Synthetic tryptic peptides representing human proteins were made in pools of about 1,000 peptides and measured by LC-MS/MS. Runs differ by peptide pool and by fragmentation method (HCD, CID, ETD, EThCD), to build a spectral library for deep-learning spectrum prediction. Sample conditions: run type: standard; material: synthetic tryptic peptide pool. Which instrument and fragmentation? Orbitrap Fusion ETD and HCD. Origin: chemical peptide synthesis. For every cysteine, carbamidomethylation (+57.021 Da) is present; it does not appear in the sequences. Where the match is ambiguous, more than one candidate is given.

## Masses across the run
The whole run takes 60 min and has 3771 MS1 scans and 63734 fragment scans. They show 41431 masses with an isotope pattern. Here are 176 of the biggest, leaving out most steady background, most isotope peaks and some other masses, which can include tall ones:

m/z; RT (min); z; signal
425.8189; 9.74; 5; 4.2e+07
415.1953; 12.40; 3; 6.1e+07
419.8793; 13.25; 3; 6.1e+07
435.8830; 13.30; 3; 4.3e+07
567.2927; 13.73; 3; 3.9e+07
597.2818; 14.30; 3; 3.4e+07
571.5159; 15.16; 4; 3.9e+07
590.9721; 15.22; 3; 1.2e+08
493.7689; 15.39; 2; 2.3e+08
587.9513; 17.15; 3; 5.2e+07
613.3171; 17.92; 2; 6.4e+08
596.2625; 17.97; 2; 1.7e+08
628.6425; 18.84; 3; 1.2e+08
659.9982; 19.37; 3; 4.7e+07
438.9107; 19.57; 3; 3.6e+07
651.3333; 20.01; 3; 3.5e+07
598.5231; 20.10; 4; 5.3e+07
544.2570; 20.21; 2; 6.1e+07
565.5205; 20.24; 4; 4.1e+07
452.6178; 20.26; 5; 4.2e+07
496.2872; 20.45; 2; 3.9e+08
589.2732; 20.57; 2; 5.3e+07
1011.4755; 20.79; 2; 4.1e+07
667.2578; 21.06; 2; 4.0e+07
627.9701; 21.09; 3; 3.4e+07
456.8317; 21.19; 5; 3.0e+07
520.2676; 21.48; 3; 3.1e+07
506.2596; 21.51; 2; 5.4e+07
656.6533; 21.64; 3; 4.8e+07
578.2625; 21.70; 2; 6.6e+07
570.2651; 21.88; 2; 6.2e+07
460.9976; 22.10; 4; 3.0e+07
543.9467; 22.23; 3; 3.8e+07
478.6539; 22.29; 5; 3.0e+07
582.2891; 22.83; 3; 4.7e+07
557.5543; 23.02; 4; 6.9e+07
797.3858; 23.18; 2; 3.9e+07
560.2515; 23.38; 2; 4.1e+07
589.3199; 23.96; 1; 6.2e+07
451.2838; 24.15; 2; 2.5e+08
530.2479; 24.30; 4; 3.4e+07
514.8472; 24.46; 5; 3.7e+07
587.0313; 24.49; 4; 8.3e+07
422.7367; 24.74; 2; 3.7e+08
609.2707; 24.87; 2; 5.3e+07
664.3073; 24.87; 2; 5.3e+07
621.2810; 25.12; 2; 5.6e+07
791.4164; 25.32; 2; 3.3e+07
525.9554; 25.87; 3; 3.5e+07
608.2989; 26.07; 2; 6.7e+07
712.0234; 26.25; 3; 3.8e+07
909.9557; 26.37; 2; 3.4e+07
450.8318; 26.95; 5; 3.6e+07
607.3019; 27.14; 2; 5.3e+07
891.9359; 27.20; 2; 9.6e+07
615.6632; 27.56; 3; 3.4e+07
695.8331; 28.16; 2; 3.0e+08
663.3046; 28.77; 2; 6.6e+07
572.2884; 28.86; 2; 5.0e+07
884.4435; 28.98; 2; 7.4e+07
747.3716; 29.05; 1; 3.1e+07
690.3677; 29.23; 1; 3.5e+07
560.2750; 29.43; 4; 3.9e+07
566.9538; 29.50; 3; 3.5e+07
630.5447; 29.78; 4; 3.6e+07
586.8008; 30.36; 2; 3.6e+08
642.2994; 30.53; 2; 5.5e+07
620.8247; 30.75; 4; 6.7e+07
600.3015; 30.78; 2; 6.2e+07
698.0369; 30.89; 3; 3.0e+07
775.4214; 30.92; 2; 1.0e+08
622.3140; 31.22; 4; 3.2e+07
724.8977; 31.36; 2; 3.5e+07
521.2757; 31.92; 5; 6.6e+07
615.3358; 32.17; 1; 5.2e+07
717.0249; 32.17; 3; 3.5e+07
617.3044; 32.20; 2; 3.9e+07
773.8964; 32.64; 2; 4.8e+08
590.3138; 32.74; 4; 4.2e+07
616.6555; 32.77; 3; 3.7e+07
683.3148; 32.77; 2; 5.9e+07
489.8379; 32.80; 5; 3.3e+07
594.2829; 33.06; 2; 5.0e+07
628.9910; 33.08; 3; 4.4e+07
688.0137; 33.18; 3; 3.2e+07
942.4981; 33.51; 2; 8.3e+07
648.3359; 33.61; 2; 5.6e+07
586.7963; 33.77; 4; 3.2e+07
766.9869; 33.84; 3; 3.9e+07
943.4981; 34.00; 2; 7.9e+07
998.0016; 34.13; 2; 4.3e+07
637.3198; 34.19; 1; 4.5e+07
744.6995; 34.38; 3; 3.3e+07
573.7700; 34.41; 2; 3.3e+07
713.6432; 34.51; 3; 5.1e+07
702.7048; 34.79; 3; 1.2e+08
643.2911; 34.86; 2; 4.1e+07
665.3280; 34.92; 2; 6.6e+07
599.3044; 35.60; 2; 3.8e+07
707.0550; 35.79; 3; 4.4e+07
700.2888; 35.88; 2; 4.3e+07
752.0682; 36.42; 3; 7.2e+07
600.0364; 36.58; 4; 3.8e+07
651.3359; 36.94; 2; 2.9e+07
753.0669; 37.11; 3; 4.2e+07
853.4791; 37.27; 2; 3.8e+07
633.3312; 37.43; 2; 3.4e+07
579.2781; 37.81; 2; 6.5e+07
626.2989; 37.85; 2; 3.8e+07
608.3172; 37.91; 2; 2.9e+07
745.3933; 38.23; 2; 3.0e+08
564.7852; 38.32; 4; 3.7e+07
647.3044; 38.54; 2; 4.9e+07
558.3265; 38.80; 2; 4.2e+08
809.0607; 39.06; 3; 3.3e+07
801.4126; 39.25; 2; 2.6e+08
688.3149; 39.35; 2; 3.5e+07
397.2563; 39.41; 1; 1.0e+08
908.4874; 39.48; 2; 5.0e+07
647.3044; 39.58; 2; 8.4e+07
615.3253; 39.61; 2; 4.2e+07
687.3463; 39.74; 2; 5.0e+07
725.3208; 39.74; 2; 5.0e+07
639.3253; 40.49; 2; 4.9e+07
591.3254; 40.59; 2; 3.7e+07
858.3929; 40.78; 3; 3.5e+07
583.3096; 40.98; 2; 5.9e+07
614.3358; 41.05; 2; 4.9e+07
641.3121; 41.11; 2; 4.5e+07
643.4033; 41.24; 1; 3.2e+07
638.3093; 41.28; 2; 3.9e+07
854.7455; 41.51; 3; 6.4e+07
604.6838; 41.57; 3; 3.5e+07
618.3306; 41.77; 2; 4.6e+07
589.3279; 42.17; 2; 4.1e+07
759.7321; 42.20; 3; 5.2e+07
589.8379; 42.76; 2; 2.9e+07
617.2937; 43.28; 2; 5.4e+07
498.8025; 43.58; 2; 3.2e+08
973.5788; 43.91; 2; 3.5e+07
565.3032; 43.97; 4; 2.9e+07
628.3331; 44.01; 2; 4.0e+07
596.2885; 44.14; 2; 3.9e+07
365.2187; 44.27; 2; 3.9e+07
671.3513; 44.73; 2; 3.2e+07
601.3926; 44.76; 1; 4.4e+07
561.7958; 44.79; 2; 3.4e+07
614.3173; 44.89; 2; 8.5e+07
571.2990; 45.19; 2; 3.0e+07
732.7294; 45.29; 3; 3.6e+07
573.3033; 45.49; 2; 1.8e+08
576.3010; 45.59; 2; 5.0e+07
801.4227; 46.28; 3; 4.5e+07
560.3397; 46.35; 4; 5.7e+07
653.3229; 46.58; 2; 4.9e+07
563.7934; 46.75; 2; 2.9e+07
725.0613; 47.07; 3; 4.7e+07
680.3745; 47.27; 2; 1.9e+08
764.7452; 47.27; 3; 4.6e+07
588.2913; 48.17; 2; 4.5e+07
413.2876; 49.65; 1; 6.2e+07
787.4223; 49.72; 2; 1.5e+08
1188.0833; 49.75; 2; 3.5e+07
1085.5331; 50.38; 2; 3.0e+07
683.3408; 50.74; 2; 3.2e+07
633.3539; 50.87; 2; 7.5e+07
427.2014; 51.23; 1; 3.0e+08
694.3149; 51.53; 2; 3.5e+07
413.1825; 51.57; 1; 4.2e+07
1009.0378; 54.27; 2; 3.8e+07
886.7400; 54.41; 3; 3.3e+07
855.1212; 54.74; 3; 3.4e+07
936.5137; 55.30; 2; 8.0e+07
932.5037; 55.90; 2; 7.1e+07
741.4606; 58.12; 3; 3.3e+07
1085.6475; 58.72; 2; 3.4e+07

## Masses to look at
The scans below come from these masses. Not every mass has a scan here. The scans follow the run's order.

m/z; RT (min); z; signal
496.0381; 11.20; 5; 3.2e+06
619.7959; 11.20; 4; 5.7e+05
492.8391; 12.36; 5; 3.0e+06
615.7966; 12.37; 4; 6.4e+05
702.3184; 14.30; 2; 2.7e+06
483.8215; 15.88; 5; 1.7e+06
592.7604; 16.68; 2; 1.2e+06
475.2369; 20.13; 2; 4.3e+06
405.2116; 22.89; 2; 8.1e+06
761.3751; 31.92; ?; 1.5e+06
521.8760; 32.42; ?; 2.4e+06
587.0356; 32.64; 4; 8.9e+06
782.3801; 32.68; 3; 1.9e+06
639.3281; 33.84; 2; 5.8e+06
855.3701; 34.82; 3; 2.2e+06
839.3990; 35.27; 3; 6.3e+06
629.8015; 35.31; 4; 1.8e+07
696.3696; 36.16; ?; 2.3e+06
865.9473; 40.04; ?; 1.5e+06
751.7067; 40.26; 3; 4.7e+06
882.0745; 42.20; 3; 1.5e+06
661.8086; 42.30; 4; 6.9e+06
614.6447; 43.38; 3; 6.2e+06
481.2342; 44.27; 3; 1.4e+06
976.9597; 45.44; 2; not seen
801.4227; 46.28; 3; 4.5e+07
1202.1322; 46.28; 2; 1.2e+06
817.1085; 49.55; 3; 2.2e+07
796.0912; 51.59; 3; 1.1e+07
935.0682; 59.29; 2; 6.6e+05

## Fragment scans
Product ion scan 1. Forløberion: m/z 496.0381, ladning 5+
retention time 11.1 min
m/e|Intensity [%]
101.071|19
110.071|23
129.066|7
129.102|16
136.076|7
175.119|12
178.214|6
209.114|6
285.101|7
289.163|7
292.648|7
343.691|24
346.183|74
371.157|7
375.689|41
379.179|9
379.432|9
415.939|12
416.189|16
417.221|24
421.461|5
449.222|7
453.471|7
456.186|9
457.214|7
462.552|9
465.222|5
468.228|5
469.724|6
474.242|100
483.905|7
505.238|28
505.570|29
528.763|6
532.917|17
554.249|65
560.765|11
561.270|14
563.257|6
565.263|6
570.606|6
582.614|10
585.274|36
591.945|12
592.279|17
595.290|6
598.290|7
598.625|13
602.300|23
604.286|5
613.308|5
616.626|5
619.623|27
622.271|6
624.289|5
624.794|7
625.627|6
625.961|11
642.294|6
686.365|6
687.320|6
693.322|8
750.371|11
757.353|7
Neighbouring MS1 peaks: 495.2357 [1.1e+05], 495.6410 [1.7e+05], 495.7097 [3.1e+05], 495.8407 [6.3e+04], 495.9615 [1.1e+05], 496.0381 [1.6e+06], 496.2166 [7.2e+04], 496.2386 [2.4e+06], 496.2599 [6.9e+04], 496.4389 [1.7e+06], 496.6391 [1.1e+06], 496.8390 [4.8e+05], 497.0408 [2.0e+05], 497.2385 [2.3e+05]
Proposed peptides:
1. HM(ox)VTHKPGTDQHQM(ox)LTQGAGNR | firm, 99%
Fragment annotation:
- Imm-Q, 101.071
- Imm-H, 110.071
- int. GA, 129.066
- y1, 175.119
- y4(2+), 209.114
- b2, 285.101
- y2, 289.163
- y3, 346.183
- int. PGTD, 371.157
- b6(2+), 375.689
- y4, 417.221
- y5-17, 457.214
- b12(3+), 462.552
- y5, 474.242
- b13(3+), 505.238
- b13(3+) iso1, 505.570
- b14(3+), 554.249
- b10(2+), 560.765
- b10(2+) iso1, 561.270
- y6-17, 585.274
- b15(3+), 591.945
- b15(3+) iso1, 592.279
- y6, 602.300
- b5, 622.271
- b11(2+), 624.794
- b16(3+), 625.627
- b16(3+) iso1, 625.961
- b6-64, 686.365
- b18(3+), 687.320
- b12(2+), 693.322
- b6, 750.371
- b13(2+), 757.353

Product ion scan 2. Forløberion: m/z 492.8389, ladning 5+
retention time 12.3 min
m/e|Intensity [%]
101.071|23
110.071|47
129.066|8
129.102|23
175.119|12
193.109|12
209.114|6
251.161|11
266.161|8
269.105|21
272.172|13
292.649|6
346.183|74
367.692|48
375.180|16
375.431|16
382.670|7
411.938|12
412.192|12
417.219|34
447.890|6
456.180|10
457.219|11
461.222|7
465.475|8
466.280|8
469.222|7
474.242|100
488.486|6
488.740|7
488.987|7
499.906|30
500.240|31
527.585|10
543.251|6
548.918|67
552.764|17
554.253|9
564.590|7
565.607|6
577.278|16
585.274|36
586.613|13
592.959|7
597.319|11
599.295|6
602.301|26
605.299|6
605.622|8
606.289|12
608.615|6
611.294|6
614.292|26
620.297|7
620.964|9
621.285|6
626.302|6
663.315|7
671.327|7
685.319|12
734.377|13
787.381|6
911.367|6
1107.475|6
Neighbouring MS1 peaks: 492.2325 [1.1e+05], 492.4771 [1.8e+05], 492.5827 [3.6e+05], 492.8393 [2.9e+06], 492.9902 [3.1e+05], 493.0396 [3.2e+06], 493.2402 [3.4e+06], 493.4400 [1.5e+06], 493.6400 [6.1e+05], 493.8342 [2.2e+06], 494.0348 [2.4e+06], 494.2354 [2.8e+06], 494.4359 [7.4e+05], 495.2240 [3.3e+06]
Compared with scan 1, the neutral mass is about 16.00 Da lighter. Recurring here: scan 1's y1, y3, y4, y4(2+), y5 and y6. Moved by the same mass, divided by the ion's charge: scan 1's b2 to 269.105, b6 to 734.377, b6(2+) to 367.692, b10(2+) to 552.764, b12(2+) to 685.319.
Proposed peptides:
1. HMVTHKPGTDQHQM(ox)LTQGAGNR | firm, 99%
Fragment annotation:
- Imm-Q, 101.071
- Imm-H, 110.071
- int. GA, 129.066
- y1, 175.119
- y4(2+), 209.114
- int. HK, 266.161
- b2, 269.105
- y3, 346.183
- b6(2+), 367.692
- y4, 417.219
- b12(3+), 457.219
- int. VTHK, 466.280
- b4, 469.222
- y5, 474.242
- b13(3+), 499.906
- b13(3+) iso1, 500.240
- b14(3+), 548.918
- b10(2+), 552.764
- y6-17, 585.274
- b15(3+), 586.613
- y6, 602.301
- b16(3+), 620.297
- b12(2+), 685.319
- b6, 734.377

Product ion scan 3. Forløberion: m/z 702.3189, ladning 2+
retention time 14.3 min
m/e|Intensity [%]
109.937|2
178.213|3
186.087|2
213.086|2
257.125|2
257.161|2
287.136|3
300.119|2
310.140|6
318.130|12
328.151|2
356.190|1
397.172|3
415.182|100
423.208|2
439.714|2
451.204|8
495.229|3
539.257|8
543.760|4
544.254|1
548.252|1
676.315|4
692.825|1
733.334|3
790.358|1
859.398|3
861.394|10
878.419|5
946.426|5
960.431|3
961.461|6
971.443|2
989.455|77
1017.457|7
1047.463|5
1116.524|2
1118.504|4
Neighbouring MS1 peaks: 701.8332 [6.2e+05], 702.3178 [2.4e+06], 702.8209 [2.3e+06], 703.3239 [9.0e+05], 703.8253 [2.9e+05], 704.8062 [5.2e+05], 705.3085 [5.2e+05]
Proposed peptides:
1. GAGAGHPGAGGAQPPDS | firm, 99%
Fragment annotation:
- b3, 186.087
- int. PD, 213.086
- b4, 257.125
- y3-18, 300.119
- int. PPD, 310.140
- y3, 318.130
- y4-18, 397.172
- y4, 415.182
- a6, 423.208
- b6, 451.204
- b13(2+), 495.229
- b14(2+), 543.760
- b14(2+) iso1, 544.254
- b7, 548.252
- b9, 676.315
- b10, 733.334
- b11, 790.358
- b12, 861.394
- a13, 961.461
- b13-18, 971.443
- b13, 989.455

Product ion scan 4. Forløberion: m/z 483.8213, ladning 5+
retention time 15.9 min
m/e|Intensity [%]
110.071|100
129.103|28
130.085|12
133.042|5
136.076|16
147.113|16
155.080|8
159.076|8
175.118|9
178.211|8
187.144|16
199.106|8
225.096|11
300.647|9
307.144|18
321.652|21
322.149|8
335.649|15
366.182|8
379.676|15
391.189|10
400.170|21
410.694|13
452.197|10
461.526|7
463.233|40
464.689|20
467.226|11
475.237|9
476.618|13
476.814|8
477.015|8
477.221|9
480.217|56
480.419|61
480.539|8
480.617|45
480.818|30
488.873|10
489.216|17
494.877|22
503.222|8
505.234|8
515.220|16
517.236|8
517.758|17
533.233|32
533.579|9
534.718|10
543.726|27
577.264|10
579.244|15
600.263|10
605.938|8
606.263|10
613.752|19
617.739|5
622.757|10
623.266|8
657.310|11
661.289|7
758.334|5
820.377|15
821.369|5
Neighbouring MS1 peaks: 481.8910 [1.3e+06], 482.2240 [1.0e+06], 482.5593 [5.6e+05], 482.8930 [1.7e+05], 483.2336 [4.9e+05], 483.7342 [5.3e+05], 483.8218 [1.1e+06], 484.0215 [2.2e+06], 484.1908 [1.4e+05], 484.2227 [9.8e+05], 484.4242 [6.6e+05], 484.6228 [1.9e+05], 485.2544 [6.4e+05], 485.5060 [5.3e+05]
Proposed peptides:
1. RDSSSHEETGASHTLYGHGVCK | firm, 99%
Fragment annotation:
- Imm-H, 110.071
- y1-18, 129.103
- y1-17, 130.085
- Imm-C(cam), 133.042
- Imm-Y, 136.076
- y1, 147.113
- int. TG, 159.076
- int. SH, 225.096
- y5(2+), 300.647
- y2, 307.144
- b6(2+), 335.649
- y10(3+), 391.189
- b7(2+), 400.170
- y7(2+), 410.694
- y4, 463.233
- b8(2+), 464.689
- y8(2+), 467.226
- prec-18(5+), 480.217
- prec-17(5+), 480.419
- prec-17(5+) iso1, 480.617
- prec-17(5+) iso2, 480.818
- b14(3+), 494.877
- a5, 505.234
- b9(2+), 515.220
- y9(2+), 517.758
- b5, 533.233
- b10-18(2+), 534.718
- b10(2+), 543.726
- b11(2+), 579.244
- b17(3+), 605.938
- b17(3+) iso1, 606.263
- b12-18(2+), 613.752
- b12(2+), 622.757
- b12(2+) iso1, 623.266
- y6, 657.310
- y7, 820.377
- y7 iso1, 821.369

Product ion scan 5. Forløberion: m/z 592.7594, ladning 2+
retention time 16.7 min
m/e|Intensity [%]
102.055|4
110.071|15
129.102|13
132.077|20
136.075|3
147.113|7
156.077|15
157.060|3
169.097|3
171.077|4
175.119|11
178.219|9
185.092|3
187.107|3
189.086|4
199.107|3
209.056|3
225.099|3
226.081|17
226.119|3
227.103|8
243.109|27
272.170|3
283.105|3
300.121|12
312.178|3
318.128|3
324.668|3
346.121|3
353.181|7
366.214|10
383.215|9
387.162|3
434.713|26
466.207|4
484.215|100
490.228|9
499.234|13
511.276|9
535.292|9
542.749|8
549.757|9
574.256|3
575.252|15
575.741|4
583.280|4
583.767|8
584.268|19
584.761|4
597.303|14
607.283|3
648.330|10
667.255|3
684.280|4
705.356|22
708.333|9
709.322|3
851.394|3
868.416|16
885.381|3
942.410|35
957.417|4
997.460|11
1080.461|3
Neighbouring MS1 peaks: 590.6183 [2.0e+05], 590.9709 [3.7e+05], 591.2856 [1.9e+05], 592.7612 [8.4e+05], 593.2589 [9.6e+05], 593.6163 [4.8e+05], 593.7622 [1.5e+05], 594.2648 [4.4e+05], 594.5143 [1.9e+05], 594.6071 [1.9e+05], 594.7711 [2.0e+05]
Proposed peptides:
1. NQGCQLPGSSH | firm, 99%
Fragment annotation:
- Imm-H, 110.071
- y1, 156.077
- b2-18, 225.099
- b2-17, 226.081
- b2, 243.109
- b3-17, 283.105
- int. QGC, 346.121
- y4, 387.162
- y5-18, 466.207
- y5, 484.215
- int. CQLP, 499.234
- y6, 597.303
- b6-17, 684.280
- y7-17, 708.333
- y8, 885.381
- b9, 942.410

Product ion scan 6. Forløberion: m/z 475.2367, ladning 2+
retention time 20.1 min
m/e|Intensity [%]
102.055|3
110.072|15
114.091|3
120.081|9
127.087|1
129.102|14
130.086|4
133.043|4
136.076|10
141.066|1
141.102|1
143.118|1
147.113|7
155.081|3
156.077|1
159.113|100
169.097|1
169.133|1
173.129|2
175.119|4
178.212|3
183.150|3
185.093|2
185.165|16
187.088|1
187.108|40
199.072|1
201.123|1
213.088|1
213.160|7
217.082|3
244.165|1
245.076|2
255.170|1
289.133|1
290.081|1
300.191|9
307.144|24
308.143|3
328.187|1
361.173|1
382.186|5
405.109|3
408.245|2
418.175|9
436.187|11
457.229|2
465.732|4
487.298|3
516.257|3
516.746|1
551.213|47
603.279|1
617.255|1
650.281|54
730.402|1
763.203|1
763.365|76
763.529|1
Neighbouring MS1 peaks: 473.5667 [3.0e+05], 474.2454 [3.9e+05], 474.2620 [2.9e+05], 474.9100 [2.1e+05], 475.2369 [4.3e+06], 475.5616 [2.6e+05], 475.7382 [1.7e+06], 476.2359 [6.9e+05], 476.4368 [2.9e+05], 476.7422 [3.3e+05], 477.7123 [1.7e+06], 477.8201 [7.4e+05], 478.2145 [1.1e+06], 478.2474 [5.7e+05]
Proposed peptides:
1. SVIVDECK | firm, 99%
Fragment annotation:
- Imm-E, 102.055
- y1-18, 129.102
- y1-17, 130.086
- Imm-C(cam), 133.043
- y1, 147.113
- a2, 159.113
- b2-18, 169.097
- int. VI-28, 185.165
- b2, 187.108
- int. VI, 213.160
- int. DE-28, 217.082
- int. DE, 245.076
- y2-18, 289.133
- int. EC, 290.081
- b3, 300.191
- y2, 307.144
- y2 iso1, 308.143
- int. IVD, 328.187
- y6(2+), 382.186
- int. DEC, 405.109
- y3-18, 418.175
- y3, 436.187
- int. IVDE, 457.229
- y4, 551.213
- y5, 650.281
- y6, 763.365

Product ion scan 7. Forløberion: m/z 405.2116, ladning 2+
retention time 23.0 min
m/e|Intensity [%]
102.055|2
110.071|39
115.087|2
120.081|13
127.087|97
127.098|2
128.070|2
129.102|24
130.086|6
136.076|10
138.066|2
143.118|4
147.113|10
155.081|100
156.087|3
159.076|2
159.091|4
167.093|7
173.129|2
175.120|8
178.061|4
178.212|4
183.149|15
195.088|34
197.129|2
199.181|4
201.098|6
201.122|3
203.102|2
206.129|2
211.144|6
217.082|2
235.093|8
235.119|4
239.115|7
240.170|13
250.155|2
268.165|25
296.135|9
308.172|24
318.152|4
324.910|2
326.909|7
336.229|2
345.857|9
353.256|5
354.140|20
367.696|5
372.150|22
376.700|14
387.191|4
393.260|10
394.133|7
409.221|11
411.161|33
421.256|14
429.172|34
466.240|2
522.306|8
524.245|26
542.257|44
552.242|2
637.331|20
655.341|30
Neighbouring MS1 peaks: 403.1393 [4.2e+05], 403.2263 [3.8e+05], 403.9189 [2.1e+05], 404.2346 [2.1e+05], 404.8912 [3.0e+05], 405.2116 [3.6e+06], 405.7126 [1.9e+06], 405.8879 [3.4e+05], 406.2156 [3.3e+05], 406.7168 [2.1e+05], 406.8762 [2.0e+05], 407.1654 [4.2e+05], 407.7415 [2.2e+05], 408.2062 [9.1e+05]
Proposed peptides:
1. GPLLGHTD | firm, 99%
Fragment annotation:
- Imm-H, 110.071
- a2, 127.087
- b2, 155.081
- b2 iso1, 156.087
- int. GH-28, 167.093
- int. PL-28, 183.149
- int. GH, 195.088
- int. PL, 211.144
- y2-18, 217.082
- y2, 235.093
- int. HT, 239.115
- a3, 240.170
- b3-18, 250.155
- b3, 268.165
- int. GHT, 296.135
- int. LGH, 308.172
- y3-18, 354.140
- y7-18(2+), 367.696
- y3, 372.150
- y7(2+), 376.700
- int. LGHT, 409.221
- y4-18, 411.161
- int. LLGH, 421.256
- y4, 429.172
- y5-18, 524.245
- y5, 542.257
- y6-18, 637.331
- y6, 655.341

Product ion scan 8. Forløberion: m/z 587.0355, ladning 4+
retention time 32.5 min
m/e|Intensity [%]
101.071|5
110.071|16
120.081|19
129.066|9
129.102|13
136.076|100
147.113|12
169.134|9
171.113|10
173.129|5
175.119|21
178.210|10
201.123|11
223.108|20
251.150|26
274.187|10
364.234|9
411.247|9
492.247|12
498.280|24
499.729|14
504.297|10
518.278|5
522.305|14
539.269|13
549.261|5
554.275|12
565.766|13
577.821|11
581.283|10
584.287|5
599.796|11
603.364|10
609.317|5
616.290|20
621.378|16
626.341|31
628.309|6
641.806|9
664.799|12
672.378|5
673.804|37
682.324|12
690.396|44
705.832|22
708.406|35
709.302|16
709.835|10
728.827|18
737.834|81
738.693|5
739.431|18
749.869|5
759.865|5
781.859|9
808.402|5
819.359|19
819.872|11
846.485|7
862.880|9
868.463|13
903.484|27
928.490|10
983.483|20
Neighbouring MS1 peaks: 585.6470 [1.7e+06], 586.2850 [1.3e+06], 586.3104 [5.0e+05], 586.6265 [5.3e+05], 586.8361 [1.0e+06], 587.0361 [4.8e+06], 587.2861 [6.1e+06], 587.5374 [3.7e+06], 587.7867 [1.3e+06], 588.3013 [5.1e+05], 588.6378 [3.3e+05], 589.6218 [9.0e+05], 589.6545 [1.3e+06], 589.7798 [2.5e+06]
Proposed peptides:
1. LHLGTVSYGADTM(ox)DEIQSHVR | firm, 99%
Fragment annotation:
- Imm-Q, 101.071
- Imm-H, 110.071
- int. GA, 129.066
- Imm-Y, 136.076
- int. LG, 171.113
- int. TV-28, 173.129
- y1, 175.119
- int. TV, 201.123
- b2, 251.150
- y2, 274.187
- b3, 364.234
- y3, 411.247
- y8(2+), 492.247
- y4, 498.280
- b5-18, 504.297
- b5, 522.305
- y9(2+), 565.766
- y10-64(2+), 584.287
- b6-18, 603.364
- y5-17, 609.317
- y10(2+), 616.290
- b6, 621.378
- y5, 626.341
- y11-64(2+), 641.806
- y11-18(2+), 664.799
- y11(2+), 673.804
- b7-18, 690.396
- y13-64(2+), 705.832
- b7, 708.406
- y13-18(2+), 728.827
- y13(2+), 737.834
- y6, 739.431
- y14(2+), 819.359
- y14(2+) iso1, 819.872
- y15(2+), 862.880
- y7, 868.463
- b9, 928.490
- y8, 983.483

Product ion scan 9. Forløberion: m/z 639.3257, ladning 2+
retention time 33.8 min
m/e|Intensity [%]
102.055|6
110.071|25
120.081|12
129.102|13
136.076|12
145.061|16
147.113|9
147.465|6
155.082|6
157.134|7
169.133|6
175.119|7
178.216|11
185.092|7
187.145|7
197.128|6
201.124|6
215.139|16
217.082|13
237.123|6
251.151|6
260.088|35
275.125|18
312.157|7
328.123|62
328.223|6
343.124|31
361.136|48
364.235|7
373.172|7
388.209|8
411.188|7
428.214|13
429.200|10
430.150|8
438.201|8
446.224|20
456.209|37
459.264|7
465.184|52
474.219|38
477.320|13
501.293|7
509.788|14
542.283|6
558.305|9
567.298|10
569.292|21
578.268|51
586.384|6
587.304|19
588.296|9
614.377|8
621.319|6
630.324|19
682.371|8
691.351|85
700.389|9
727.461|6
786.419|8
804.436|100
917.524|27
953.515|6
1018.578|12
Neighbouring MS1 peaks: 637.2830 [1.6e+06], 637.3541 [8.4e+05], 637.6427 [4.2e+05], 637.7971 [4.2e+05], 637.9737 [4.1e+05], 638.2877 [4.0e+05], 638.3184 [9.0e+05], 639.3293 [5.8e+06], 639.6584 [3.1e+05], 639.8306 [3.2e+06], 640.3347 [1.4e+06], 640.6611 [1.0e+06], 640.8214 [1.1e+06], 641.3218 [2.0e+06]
Proposed peptides:
1. SGDTLLLLHHGD | good, 90%
Fragment annotation:
- Imm-H, 110.071
- b2, 145.061
- int. TL-28, 187.145
- int. TL-18, 197.128
- int. TL, 215.139
- int. DT, 217.082
- int. LH, 251.151
- b3, 260.088
- int. HH, 275.125
- y3, 328.123
- int. TLL, 328.223
- b4-18, 343.124
- b4, 361.136
- int. LLH, 364.235
- int. LHH, 388.209
- a5, 446.224
- b5-18, 456.209
- y8(2+), 459.264
- y4, 465.184
- b5, 474.219
- int. LLLH, 477.320
- int. LLHH, 501.293
- y9(2+), 509.788
- y10(2+), 567.298
- b6-18, 569.292
- y5, 578.268
- b6, 587.304
- prec-18(2+), 630.324
- b7-18, 682.371
- y6, 691.351
- b7, 700.389
- y7-18, 786.419
- y7, 804.436
- y8, 917.524

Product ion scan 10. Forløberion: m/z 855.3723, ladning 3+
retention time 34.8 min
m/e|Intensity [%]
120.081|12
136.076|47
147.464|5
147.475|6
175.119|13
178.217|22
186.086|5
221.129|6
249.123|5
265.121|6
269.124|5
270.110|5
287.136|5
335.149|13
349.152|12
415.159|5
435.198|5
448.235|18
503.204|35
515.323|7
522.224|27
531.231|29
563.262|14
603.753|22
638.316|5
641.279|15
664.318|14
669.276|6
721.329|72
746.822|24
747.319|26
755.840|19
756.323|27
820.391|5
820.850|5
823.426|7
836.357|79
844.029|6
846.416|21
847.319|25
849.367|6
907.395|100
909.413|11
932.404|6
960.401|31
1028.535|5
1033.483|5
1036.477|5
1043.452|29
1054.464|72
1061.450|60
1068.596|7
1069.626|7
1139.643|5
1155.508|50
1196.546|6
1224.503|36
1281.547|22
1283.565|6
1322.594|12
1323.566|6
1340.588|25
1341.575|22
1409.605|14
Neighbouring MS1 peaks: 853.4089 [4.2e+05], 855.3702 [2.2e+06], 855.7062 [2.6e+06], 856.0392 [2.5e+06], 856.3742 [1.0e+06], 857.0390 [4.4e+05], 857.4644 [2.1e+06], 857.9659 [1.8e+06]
Proposed peptides:
1. RGCEPSCLTYGQTFADGTDLCR | firm, 99%
Fragment annotation:
- Imm-F, 120.081
- Imm-Y, 136.076
- y1, 175.119
- int. GQ, 186.086
- int. TF-28, 221.129
- int. TF, 249.123
- int. TY, 265.121
- int. GQT-18, 269.124
- int. GQT, 287.136
- y2, 335.149
- int. YGQ, 349.152
- b7-18(2+), 415.159
- y3, 448.235
- b4, 503.204
- b9-18(2+), 522.224
- b9(2+), 531.231
- y4, 563.262
- b10-18(2+), 603.753
- b11(2+), 641.279
- y5, 664.318
- b6-18, 669.276
- y6, 721.329
- b13-18(2+), 746.822
- b13-17(2+), 747.319
- b14-17(2+), 820.850
- y7, 836.357
- b7, 847.319
- prec-18(3+), 849.367
- y8, 907.395
- a8, 932.404
- b8, 960.401
- b9-18, 1043.452
- y9, 1054.464
- b9, 1061.450
- y10, 1155.508
- b10, 1224.503
- b11, 1281.547
- y11, 1283.565
- y12-18, 1322.594
- y12-17, 1323.566
- y12, 1340.588
- y12 iso1, 1341.575
- b12, 1409.605

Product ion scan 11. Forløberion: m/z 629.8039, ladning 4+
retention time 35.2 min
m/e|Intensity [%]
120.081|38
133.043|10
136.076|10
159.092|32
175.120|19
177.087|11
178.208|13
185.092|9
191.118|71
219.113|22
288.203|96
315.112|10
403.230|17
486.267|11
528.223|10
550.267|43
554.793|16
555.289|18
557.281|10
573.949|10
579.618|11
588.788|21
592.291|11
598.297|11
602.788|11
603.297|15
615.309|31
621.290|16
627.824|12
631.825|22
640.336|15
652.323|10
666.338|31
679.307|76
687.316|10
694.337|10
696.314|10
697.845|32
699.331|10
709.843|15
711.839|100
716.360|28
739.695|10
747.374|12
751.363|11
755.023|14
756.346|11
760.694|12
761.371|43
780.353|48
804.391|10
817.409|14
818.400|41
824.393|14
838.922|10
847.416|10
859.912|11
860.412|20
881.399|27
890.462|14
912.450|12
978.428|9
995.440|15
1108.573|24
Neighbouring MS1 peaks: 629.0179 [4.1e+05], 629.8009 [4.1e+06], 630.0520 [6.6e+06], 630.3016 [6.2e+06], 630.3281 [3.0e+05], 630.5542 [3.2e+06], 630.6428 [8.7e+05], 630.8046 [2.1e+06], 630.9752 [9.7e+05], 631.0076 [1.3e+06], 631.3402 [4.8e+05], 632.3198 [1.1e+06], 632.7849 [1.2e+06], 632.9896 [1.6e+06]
Proposed peptides:
1. AFWDVHRPVPGCVNTTEM(ox)DIR | firm, 99%
Fragment annotation:
- Imm-F, 120.081
- Imm-C(cam), 133.043
- Imm-W, 159.092
- y1, 175.120
- a2, 191.118
- b2, 219.113
- y2, 288.203
- int. PGC, 315.112
- y3, 403.230
- y4-64, 486.267
- int. PGCVN, 528.223
- y4, 550.267
- b9(2+), 554.793
- b9(2+) iso1, 555.289
- b15(3+), 579.618
- y5-64, 615.309
- b11(2+), 631.825
- y17(3+), 666.338
- y5, 679.307
- y12-17(2+), 696.314
- b12(2+), 711.839
- y6-64, 716.360
- b6, 756.346
- b13(2+), 761.371
- y6, 780.353
- y7-64, 817.409
- b14(2+), 818.400
- b15-18(2+), 859.912
- b15-17(2+), 860.412
- y7, 881.399
- b7, 912.450
- y8-17, 978.428
- y8, 995.440
- b9, 1108.573

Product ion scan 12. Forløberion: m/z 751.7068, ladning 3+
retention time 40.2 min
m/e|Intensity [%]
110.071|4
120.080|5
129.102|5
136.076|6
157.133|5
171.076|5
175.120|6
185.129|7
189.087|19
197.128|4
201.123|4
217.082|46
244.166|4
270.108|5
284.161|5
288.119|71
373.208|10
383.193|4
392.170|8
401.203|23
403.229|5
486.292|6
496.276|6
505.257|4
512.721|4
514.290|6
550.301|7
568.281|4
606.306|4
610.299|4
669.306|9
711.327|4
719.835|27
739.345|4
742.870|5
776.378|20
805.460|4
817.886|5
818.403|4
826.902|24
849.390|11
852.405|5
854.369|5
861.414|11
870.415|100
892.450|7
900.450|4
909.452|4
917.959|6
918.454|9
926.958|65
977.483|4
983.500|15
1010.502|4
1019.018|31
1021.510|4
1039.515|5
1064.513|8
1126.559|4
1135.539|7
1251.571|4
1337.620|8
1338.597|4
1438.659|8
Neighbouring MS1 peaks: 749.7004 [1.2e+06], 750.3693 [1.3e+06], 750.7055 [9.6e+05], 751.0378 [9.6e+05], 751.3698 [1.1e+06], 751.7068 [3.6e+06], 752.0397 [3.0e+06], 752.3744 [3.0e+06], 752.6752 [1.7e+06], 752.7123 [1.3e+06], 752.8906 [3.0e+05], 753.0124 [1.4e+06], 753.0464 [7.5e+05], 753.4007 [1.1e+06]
Proposed peptides:
1. SEALLSTLTSDASKENTLGCR | firm, 99%
Fragment annotation:
- int. AL-28, 157.133
- y1, 175.120
- int. AL, 185.129
- a2, 189.087
- int. LS, 201.123
- b2, 217.082
- b3-18, 270.108
- b3, 288.119
- a4, 373.208
- b4-18, 383.193
- y3, 392.170
- b4, 401.203
- a5, 486.292
- b5-18, 496.276
- y4, 505.257
- b5, 514.290
- y10(2+), 568.281
- y5, 606.306
- y12(2+), 669.306
- y13-17(2+), 711.327
- y13(2+), 719.835
- y14(2+), 776.378
- y15(2+), 826.902
- y7, 849.390
- y16-18(2+), 861.414
- y16(2+), 870.415
- y17-18(2+), 917.959
- y17-18(2+) iso1, 918.454
- y17(2+), 926.958
- y8, 977.483
- y18(2+), 983.500
- y19-17(2+), 1010.502
- y19(2+), 1019.018
- y9, 1064.513
- y12, 1337.620
- y13, 1438.659

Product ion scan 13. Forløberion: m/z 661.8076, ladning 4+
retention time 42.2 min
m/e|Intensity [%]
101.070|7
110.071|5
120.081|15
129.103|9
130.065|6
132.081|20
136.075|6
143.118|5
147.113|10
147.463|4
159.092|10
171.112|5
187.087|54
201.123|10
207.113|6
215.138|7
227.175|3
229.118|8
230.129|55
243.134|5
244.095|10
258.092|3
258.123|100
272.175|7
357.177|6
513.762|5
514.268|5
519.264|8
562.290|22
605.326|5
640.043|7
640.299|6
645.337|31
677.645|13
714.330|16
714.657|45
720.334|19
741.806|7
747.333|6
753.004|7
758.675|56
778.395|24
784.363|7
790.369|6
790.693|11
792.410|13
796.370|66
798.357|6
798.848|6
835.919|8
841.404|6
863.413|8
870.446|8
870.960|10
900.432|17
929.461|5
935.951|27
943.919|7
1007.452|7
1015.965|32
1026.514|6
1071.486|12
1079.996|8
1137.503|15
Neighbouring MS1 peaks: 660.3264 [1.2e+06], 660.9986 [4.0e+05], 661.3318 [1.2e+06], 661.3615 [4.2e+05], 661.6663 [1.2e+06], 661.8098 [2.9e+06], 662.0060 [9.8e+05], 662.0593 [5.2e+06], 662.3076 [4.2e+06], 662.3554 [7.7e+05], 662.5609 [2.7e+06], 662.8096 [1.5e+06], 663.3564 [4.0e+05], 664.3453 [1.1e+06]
Proposed peptides:
1. AWLDQCAEDFREPPHFPCLQK | firm, 99%
Fragment annotation:
- Imm-Q, 101.070
- Imm-H, 110.071
- Imm-F, 120.081
- y1-18, 129.103
- y1, 147.113
- Imm-W, 159.092
- int. LD-28, 201.123
- int. LD, 229.118
- a2, 230.129
- int. DQ, 244.095
- int. PC, 258.092
- b2, 258.123
- int. LDQ, 357.177
- y8(2+), 513.762
- y8(2+) iso1, 514.268
- y12(3+), 519.264
- y9(2+), 562.290
- y5, 645.337
- y16(3+), 677.645
- y17(3+), 720.334
- y18(3+), 758.675
- y12(2+), 778.395
- b19(3+), 790.693
- y6, 792.410
- y19(3+), 796.370
- y13(2+), 835.919
- y14(2+), 900.432
- y7, 929.461
- y15(2+), 935.951
- y16-17(2+), 1007.452
- y16(2+), 1015.965
- y8, 1026.514
- y17-17(2+), 1071.486
- y17(2+), 1079.996
- y18(2+), 1137.503

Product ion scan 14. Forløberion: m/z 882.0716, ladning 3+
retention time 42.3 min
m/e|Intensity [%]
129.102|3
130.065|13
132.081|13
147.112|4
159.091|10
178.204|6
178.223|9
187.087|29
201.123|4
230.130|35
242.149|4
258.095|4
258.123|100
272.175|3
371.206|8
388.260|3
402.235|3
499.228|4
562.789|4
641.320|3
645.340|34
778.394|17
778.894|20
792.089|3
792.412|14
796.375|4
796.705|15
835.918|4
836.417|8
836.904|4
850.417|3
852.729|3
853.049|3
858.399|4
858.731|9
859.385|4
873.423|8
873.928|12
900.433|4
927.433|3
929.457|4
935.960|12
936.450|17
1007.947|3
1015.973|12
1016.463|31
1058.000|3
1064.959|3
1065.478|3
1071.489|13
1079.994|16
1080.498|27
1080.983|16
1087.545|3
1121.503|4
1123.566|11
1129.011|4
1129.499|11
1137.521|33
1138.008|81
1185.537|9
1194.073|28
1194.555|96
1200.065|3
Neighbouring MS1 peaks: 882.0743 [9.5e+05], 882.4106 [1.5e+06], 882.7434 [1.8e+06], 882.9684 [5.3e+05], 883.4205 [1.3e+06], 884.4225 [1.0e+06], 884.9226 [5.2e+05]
Same neutral mass as scan 13, in a different charge state and at about the same time. Shared peaks include scan 13's y12(2+), y13(2+), y14(2+), y15(2+), y16(2+), y17(2+), y18(2+) and y19(3+).
Proposed peptides:
1. AWLDQCAEDFREPPHFPCLQK | firm, 99%
Fragment annotation:
- y1-18, 129.102
- y1, 147.112
- Imm-W, 159.091
- a2, 230.130
- int. LQ, 242.149
- int. PC, 258.095
- b2, 258.123
- b3, 371.206
- y3, 388.260
- y5, 645.340
- y12(2+), 778.394
- y12(2+) iso1, 778.894
- y6, 792.412
- y19(3+), 796.375
- y13(2+), 835.918
- b14(2+), 858.399
- y14(2+), 900.433
- y15-17(2+), 927.433
- y7, 929.457
- y15(2+), 935.960
- y15(2+) iso1, 936.450
- y16(2+), 1015.973
- y17-17(2+), 1071.489
- y17(2+), 1079.994
- y17(2+) iso1, 1080.498
- y17(2+) iso2, 1080.983
- y9, 1123.566
- b18(2+), 1129.011
- y18(2+), 1137.521
- y18(2+) iso1, 1138.008
- b19(2+), 1185.537
- y19(2+), 1194.073

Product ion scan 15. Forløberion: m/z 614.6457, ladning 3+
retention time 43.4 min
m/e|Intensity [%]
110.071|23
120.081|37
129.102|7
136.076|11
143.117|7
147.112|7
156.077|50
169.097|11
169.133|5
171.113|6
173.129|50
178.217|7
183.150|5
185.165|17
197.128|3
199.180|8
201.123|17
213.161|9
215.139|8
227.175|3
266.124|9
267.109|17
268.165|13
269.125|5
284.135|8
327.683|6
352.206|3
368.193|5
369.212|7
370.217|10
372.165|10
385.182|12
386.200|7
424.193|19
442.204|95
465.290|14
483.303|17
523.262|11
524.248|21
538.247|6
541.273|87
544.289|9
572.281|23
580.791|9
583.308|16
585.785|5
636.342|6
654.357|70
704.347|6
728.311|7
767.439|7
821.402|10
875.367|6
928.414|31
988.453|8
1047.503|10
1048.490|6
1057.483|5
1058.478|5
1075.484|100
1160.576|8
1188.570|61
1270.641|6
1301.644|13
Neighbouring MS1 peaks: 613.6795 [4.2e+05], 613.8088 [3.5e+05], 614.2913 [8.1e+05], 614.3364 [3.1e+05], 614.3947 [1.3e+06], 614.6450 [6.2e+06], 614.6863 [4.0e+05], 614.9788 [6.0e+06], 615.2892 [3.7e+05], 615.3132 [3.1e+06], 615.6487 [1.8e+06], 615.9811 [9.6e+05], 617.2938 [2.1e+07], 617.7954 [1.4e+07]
Proposed peptides:
1. SISFHPSGDFILVGTQH | firm, 99%
Fragment annotation:
- Imm-H, 110.071
- Imm-F, 120.081
- y1, 156.077
- a2, 173.129
- int. LV-28, 185.165
- int. IL-28, 199.180
- b2, 201.123
- int. LV, 213.161
- int. IL, 227.175
- y2-18, 266.124
- y2-17, 267.109
- y2, 284.135
- y6(2+), 327.683
- int. SFH, 372.165
- y3, 385.182
- int. VGTQ, 386.200
- y4-18, 424.193
- y4, 442.204
- y5-18, 523.262
- y5-17, 524.248
- b10(2+), 538.247
- y5, 541.273
- a5, 544.289
- b5, 572.281
- b11-18(2+), 585.785
- y6-18, 636.342
- y6, 654.357
- y13(2+), 704.347
- y7, 767.439
- y15(2+), 821.402
- b9, 928.414
- b10-18, 1057.483
- b10-18 iso1, 1058.478
- b10, 1075.484
- a11, 1160.576
- b11, 1188.570
- y12, 1270.641
- b12, 1301.644

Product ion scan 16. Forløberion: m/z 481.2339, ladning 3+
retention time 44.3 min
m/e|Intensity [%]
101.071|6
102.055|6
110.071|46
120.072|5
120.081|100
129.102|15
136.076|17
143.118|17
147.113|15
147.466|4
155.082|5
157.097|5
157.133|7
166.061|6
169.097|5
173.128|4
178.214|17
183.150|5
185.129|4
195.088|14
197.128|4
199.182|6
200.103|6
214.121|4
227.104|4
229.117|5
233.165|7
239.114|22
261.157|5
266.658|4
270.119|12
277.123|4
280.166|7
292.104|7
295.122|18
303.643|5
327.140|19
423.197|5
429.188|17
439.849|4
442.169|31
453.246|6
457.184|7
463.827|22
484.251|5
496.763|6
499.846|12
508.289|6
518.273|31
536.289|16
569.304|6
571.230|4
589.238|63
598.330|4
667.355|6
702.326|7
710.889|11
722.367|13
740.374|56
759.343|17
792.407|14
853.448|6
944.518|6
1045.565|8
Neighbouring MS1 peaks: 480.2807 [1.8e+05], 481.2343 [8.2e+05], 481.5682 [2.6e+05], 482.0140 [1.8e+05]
Proposed peptides:
1. THPSIFGIFDGHGG | firm, 99%
Fragment annotation:
- Imm-H, 110.071
- Imm-F, 120.081
- int. GH, 195.088
- int. IF-28, 233.165
- b2, 239.114
- int. IF, 261.157
- y3, 270.119
- y6(2+), 295.122
- y4, 327.140
- b4, 423.197
- y5, 442.169
- int. FDGH, 457.184
- a5, 508.289
- b5-18, 518.273
- b5, 536.289
- y6-18, 571.230
- y6, 589.238
- y7, 702.326
- b7-18, 722.367
- b7, 740.374
- y8, 759.343

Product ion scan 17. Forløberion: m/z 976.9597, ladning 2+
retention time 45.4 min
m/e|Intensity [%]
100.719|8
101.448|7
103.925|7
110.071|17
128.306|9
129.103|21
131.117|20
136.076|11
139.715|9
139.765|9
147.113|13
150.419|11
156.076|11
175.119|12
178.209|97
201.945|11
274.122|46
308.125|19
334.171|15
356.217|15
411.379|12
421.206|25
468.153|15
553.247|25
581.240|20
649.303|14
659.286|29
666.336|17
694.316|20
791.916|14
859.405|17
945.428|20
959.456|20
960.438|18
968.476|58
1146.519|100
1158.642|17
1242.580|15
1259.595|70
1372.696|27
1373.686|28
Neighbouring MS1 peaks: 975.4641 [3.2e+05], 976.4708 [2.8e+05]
Proposed peptides:
1. LCSGYLIDATTVTECLH | firm, 99%
Fragment annotation:
- Imm-H, 110.071
- Imm-Y, 136.076
- y1, 156.076
- b2, 274.122
- int. SGY, 308.125
- int. GYL, 334.171
- int. SGYL, 421.206
- int. CSGY, 468.153
- a5, 553.247
- b5, 581.240
- y5, 659.286
- a6, 666.336
- b6, 694.316
- y7, 859.405
- y8, 960.438
- prec-17(2+), 968.476
- y10, 1146.519
- y11, 1259.595
- y12, 1372.696
- y12 iso1, 1373.686

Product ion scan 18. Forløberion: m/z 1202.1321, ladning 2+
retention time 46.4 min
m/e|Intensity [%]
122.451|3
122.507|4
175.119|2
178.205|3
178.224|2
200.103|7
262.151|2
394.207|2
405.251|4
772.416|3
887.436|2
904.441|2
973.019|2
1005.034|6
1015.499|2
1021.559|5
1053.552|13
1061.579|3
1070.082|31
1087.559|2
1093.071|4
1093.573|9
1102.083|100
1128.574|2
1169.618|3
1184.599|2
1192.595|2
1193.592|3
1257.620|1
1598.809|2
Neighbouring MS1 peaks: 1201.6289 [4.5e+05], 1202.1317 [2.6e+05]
Proposed peptides:
1. AQPPPISLNNLELQDLM(ox)HISR selected as M+1 | firm, 99%
Fragment annotation:
- y1, 175.119
- b2, 200.103
- y2, 262.151
- b4, 394.207
- int. PPPI, 405.251
- y6, 772.416
- y7, 887.436
- y17-64(2+), 973.019
- y17(2+), 1005.034
- y8, 1015.499
- y18-64(2+), 1021.559
- y18(2+), 1053.552
- y19-64(2+), 1070.082
- y19-18(2+), 1093.071
- y19-17(2+), 1093.573
- y19(2+), 1102.083
- y9, 1128.574
- prec-64(2+), 1169.618
- y10, 1257.620
- y13, 1598.809

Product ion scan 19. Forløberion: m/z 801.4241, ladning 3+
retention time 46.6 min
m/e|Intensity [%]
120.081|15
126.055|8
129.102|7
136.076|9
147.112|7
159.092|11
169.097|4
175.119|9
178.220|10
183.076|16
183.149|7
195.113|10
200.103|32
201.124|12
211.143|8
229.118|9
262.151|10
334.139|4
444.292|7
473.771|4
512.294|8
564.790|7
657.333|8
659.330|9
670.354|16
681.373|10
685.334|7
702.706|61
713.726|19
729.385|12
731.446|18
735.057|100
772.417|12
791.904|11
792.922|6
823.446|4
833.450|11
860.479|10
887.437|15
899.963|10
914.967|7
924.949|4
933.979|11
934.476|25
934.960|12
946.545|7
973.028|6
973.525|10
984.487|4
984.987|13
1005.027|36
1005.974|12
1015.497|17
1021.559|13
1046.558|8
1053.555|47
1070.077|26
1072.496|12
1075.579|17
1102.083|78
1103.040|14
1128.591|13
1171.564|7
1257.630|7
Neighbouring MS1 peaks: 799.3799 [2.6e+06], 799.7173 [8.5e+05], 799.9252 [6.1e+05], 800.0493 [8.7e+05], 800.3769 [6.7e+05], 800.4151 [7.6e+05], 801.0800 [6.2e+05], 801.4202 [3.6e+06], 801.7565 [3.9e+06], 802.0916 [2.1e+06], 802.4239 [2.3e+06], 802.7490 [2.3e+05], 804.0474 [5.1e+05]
Proposed peptides:
1. AQPPPISLNNLELQDLM(ox)HISR | firm, 99%
Fragment annotation:
- y1, 175.119
- b2-17, 183.076
- b2, 200.103
- y2, 262.151
- y4, 512.294
- y9(2+), 564.790
- y5, 659.330
- y18(3+), 702.706
- y19(3+), 735.057
- y6, 772.417
- y7-64, 823.446
- y7, 887.437
- y15(2+), 899.963
- y17-64(2+), 973.028
- y17-64(2+) iso1, 973.525
- y17(2+), 1005.027
- y8, 1015.497
- y18-64(2+), 1021.559
- y18(2+), 1053.555
- y19-64(2+), 1070.077
- y19(2+), 1102.083
- y9, 1128.591
- y10, 1257.630

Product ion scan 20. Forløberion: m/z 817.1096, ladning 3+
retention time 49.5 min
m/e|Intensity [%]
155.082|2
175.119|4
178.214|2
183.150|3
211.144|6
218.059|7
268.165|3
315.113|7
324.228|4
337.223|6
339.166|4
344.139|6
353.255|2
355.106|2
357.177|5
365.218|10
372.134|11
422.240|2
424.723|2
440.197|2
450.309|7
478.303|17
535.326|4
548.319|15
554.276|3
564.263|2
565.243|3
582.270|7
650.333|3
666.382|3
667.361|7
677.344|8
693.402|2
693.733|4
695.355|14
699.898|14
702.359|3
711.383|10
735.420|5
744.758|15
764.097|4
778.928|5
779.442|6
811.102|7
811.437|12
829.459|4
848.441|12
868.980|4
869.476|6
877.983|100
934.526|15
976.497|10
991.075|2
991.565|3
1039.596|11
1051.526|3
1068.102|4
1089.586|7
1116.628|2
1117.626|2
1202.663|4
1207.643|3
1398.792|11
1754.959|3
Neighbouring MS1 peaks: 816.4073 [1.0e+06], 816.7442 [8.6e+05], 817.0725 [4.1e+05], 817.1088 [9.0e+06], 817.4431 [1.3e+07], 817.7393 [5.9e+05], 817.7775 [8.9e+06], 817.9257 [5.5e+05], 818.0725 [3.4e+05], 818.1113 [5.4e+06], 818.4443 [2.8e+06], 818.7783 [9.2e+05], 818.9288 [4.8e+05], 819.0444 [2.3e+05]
Proposed peptides:
1. CGPGPLLPTSAPVLLQHYPLYR | firm, 99%
Fragment annotation:
- int. GP, 155.082
- y1, 175.119
- int. PL-28, 183.150
- int. PL, 211.144
- b2, 218.059
- int. GPL, 268.165
- b3, 315.113
- int. PLL, 324.228
- a4, 344.139
- int. PTSA, 357.177
- int. PGPL, 365.218
- b4, 372.134
- y6(2+), 424.723
- int. PGPLL, 478.303
- y4, 548.319
- a6, 554.276
- b6-18, 564.263
- b6, 582.270
- a7, 667.361
- b7-18, 677.344
- b7, 695.355
- y11(2+), 699.898
- y5, 711.383
- y12(2+), 735.420
- y20(3+), 744.758
- y13(2+), 778.928
- y13(2+) iso1, 779.442
- prec-18(3+), 811.102
- prec-17(3+), 811.437
- y14(2+), 829.459
- y6, 848.441
- y15-18(2+), 868.980
- y15-17(2+), 869.476
- y15(2+), 877.983
- y16(2+), 934.526
- y7, 976.497
- y17(2+), 991.075
- y17(2+) iso1, 991.565
- y18(2+), 1039.596
- b11, 1051.526
- y19(2+), 1068.102
- y8, 1089.586
- y20(2+), 1116.628
- y9, 1202.663
- y11, 1398.792
- y15, 1754.959

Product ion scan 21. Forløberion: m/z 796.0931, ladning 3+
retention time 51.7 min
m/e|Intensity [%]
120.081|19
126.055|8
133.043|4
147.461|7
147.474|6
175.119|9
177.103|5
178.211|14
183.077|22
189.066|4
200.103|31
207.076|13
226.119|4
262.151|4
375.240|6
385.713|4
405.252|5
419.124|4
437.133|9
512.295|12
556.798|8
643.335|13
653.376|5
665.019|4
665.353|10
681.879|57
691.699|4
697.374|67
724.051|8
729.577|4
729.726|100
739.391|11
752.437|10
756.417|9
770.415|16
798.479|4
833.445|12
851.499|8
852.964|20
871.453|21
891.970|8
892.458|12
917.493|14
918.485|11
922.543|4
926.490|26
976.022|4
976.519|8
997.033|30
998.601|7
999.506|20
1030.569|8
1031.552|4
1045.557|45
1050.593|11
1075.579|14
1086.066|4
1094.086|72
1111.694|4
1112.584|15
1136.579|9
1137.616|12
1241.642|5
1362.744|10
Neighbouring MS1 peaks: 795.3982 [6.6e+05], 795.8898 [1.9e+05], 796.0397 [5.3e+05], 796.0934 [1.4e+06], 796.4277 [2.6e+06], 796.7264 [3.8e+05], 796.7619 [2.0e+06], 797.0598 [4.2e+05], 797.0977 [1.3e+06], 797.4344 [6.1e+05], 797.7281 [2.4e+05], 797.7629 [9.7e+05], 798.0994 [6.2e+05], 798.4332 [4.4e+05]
Against scan 19, the neutral mass is about 15.99 Da lighter. Recurring here: scan 19's b2, y1, y2 and y4. Moved by the same mass: that scan's y5 to 643.335, y6 to 756.417, y7 to 871.453, y8 to 999.506, y9 to 1112.584.
Proposed peptides:
1. AQPPPISLNNLELQDLMHISR | firm, 99%
Fragment annotation:
- y1, 175.119
- b2-17, 183.077
- b2, 200.103
- y2, 262.151
- y3, 375.240
- int. PPPI, 405.252
- y4, 512.295
- y9(2+), 556.798
- y5, 643.335
- y18(3+), 697.374
- y19(3+), 729.726
- y6-17, 739.391
- y6, 756.417
- y7, 871.453
- y15(2+), 891.970
- y15(2+) iso1, 892.458
- y17(2+), 997.033
- y8, 999.506
- y18(2+), 1045.557
- y19(2+), 1094.086
- y9, 1112.584
- y10, 1241.642

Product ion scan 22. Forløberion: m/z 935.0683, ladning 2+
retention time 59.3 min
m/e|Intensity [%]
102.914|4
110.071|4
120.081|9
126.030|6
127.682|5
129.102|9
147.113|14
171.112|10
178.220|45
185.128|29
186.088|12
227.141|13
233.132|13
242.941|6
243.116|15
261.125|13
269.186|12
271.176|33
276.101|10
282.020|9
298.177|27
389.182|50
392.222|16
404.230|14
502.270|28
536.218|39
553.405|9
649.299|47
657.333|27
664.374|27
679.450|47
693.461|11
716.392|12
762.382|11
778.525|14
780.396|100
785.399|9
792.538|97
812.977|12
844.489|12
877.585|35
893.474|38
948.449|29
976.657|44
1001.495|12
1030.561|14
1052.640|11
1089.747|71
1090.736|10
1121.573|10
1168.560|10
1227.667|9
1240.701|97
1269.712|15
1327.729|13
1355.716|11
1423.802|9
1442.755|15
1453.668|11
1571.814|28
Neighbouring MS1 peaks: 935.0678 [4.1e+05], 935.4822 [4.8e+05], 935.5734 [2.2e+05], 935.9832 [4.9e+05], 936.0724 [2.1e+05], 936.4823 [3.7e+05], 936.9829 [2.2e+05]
Proposed peptides:
1. LAIPAAKLVVLPYQM(ox)LL | good, 90%
Fragment annotation:
- b2, 185.128
- int. AAK, 271.176
- int. PYQ, 389.182
- y3, 392.222
- y4-18, 502.270
- int. PYQM(ox), 536.218
- int. PYQM(ox)L, 649.299
- y6-64, 716.392
- b8, 778.525
- y6, 780.396
- b15(2+), 812.977
- b9, 877.585
- y7, 893.474
- b10, 976.657
- b11, 1089.747
- b11 iso1, 1090.736

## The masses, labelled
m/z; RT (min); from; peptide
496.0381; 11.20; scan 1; HM(ox)VTHKPGTDQHQM(ox)LTQGAGNR
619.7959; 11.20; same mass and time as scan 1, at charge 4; HM(ox)VTHKPGTDQHQM(ox)LTQGAGNR
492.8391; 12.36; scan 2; HMVTHKPGTDQHQM(ox)LTQGAGNR
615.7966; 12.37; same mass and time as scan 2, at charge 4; HMVTHKPGTDQHQM(ox)LTQGAGNR
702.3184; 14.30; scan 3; GAGAGHPGAGGAQPPDS
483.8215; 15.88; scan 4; RDSSSHEETGASHTLYGHGVCK
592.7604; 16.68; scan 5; NQGCQLPGSSH
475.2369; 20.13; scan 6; SVIVDECK
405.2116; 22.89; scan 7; GPLLGHTD
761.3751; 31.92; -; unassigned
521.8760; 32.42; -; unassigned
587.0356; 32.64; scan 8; LHLGTVSYGADTM(ox)DEIQSHVR
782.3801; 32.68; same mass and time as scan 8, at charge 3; LHLGTVSYGADTM(ox)DEIQSHVR
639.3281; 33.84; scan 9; SGDTLLLLHHGD
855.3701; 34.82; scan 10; RGCEPSCLTYGQTFADGTDLCR
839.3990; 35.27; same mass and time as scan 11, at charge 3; AFWDVHRPVPGCVNTTEM(ox)DIR
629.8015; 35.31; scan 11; AFWDVHRPVPGCVNTTEM(ox)DIR
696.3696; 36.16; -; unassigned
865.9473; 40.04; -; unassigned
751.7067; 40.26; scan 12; SEALLSTLTSDASKENTLGCR
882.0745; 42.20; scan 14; AWLDQCAEDFREPPHFPCLQK
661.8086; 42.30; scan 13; AWLDQCAEDFREPPHFPCLQK
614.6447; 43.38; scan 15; SISFHPSGDFILVGTQH
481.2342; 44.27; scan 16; THPSIFGIFDGHGG
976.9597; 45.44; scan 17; LCSGYLIDATTVTECLH
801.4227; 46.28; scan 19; AQPPPISLNNLELQDLM(ox)HISR
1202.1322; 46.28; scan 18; AQPPPISLNNLELQDLM(ox)HISR selected as M+1
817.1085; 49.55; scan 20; CGPGPLLPTSAPVLLQHYPLYR
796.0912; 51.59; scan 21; AQPPPISLNNLELQDLMHISR
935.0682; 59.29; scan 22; LAIPAAKLVVLPYQM(ox)LL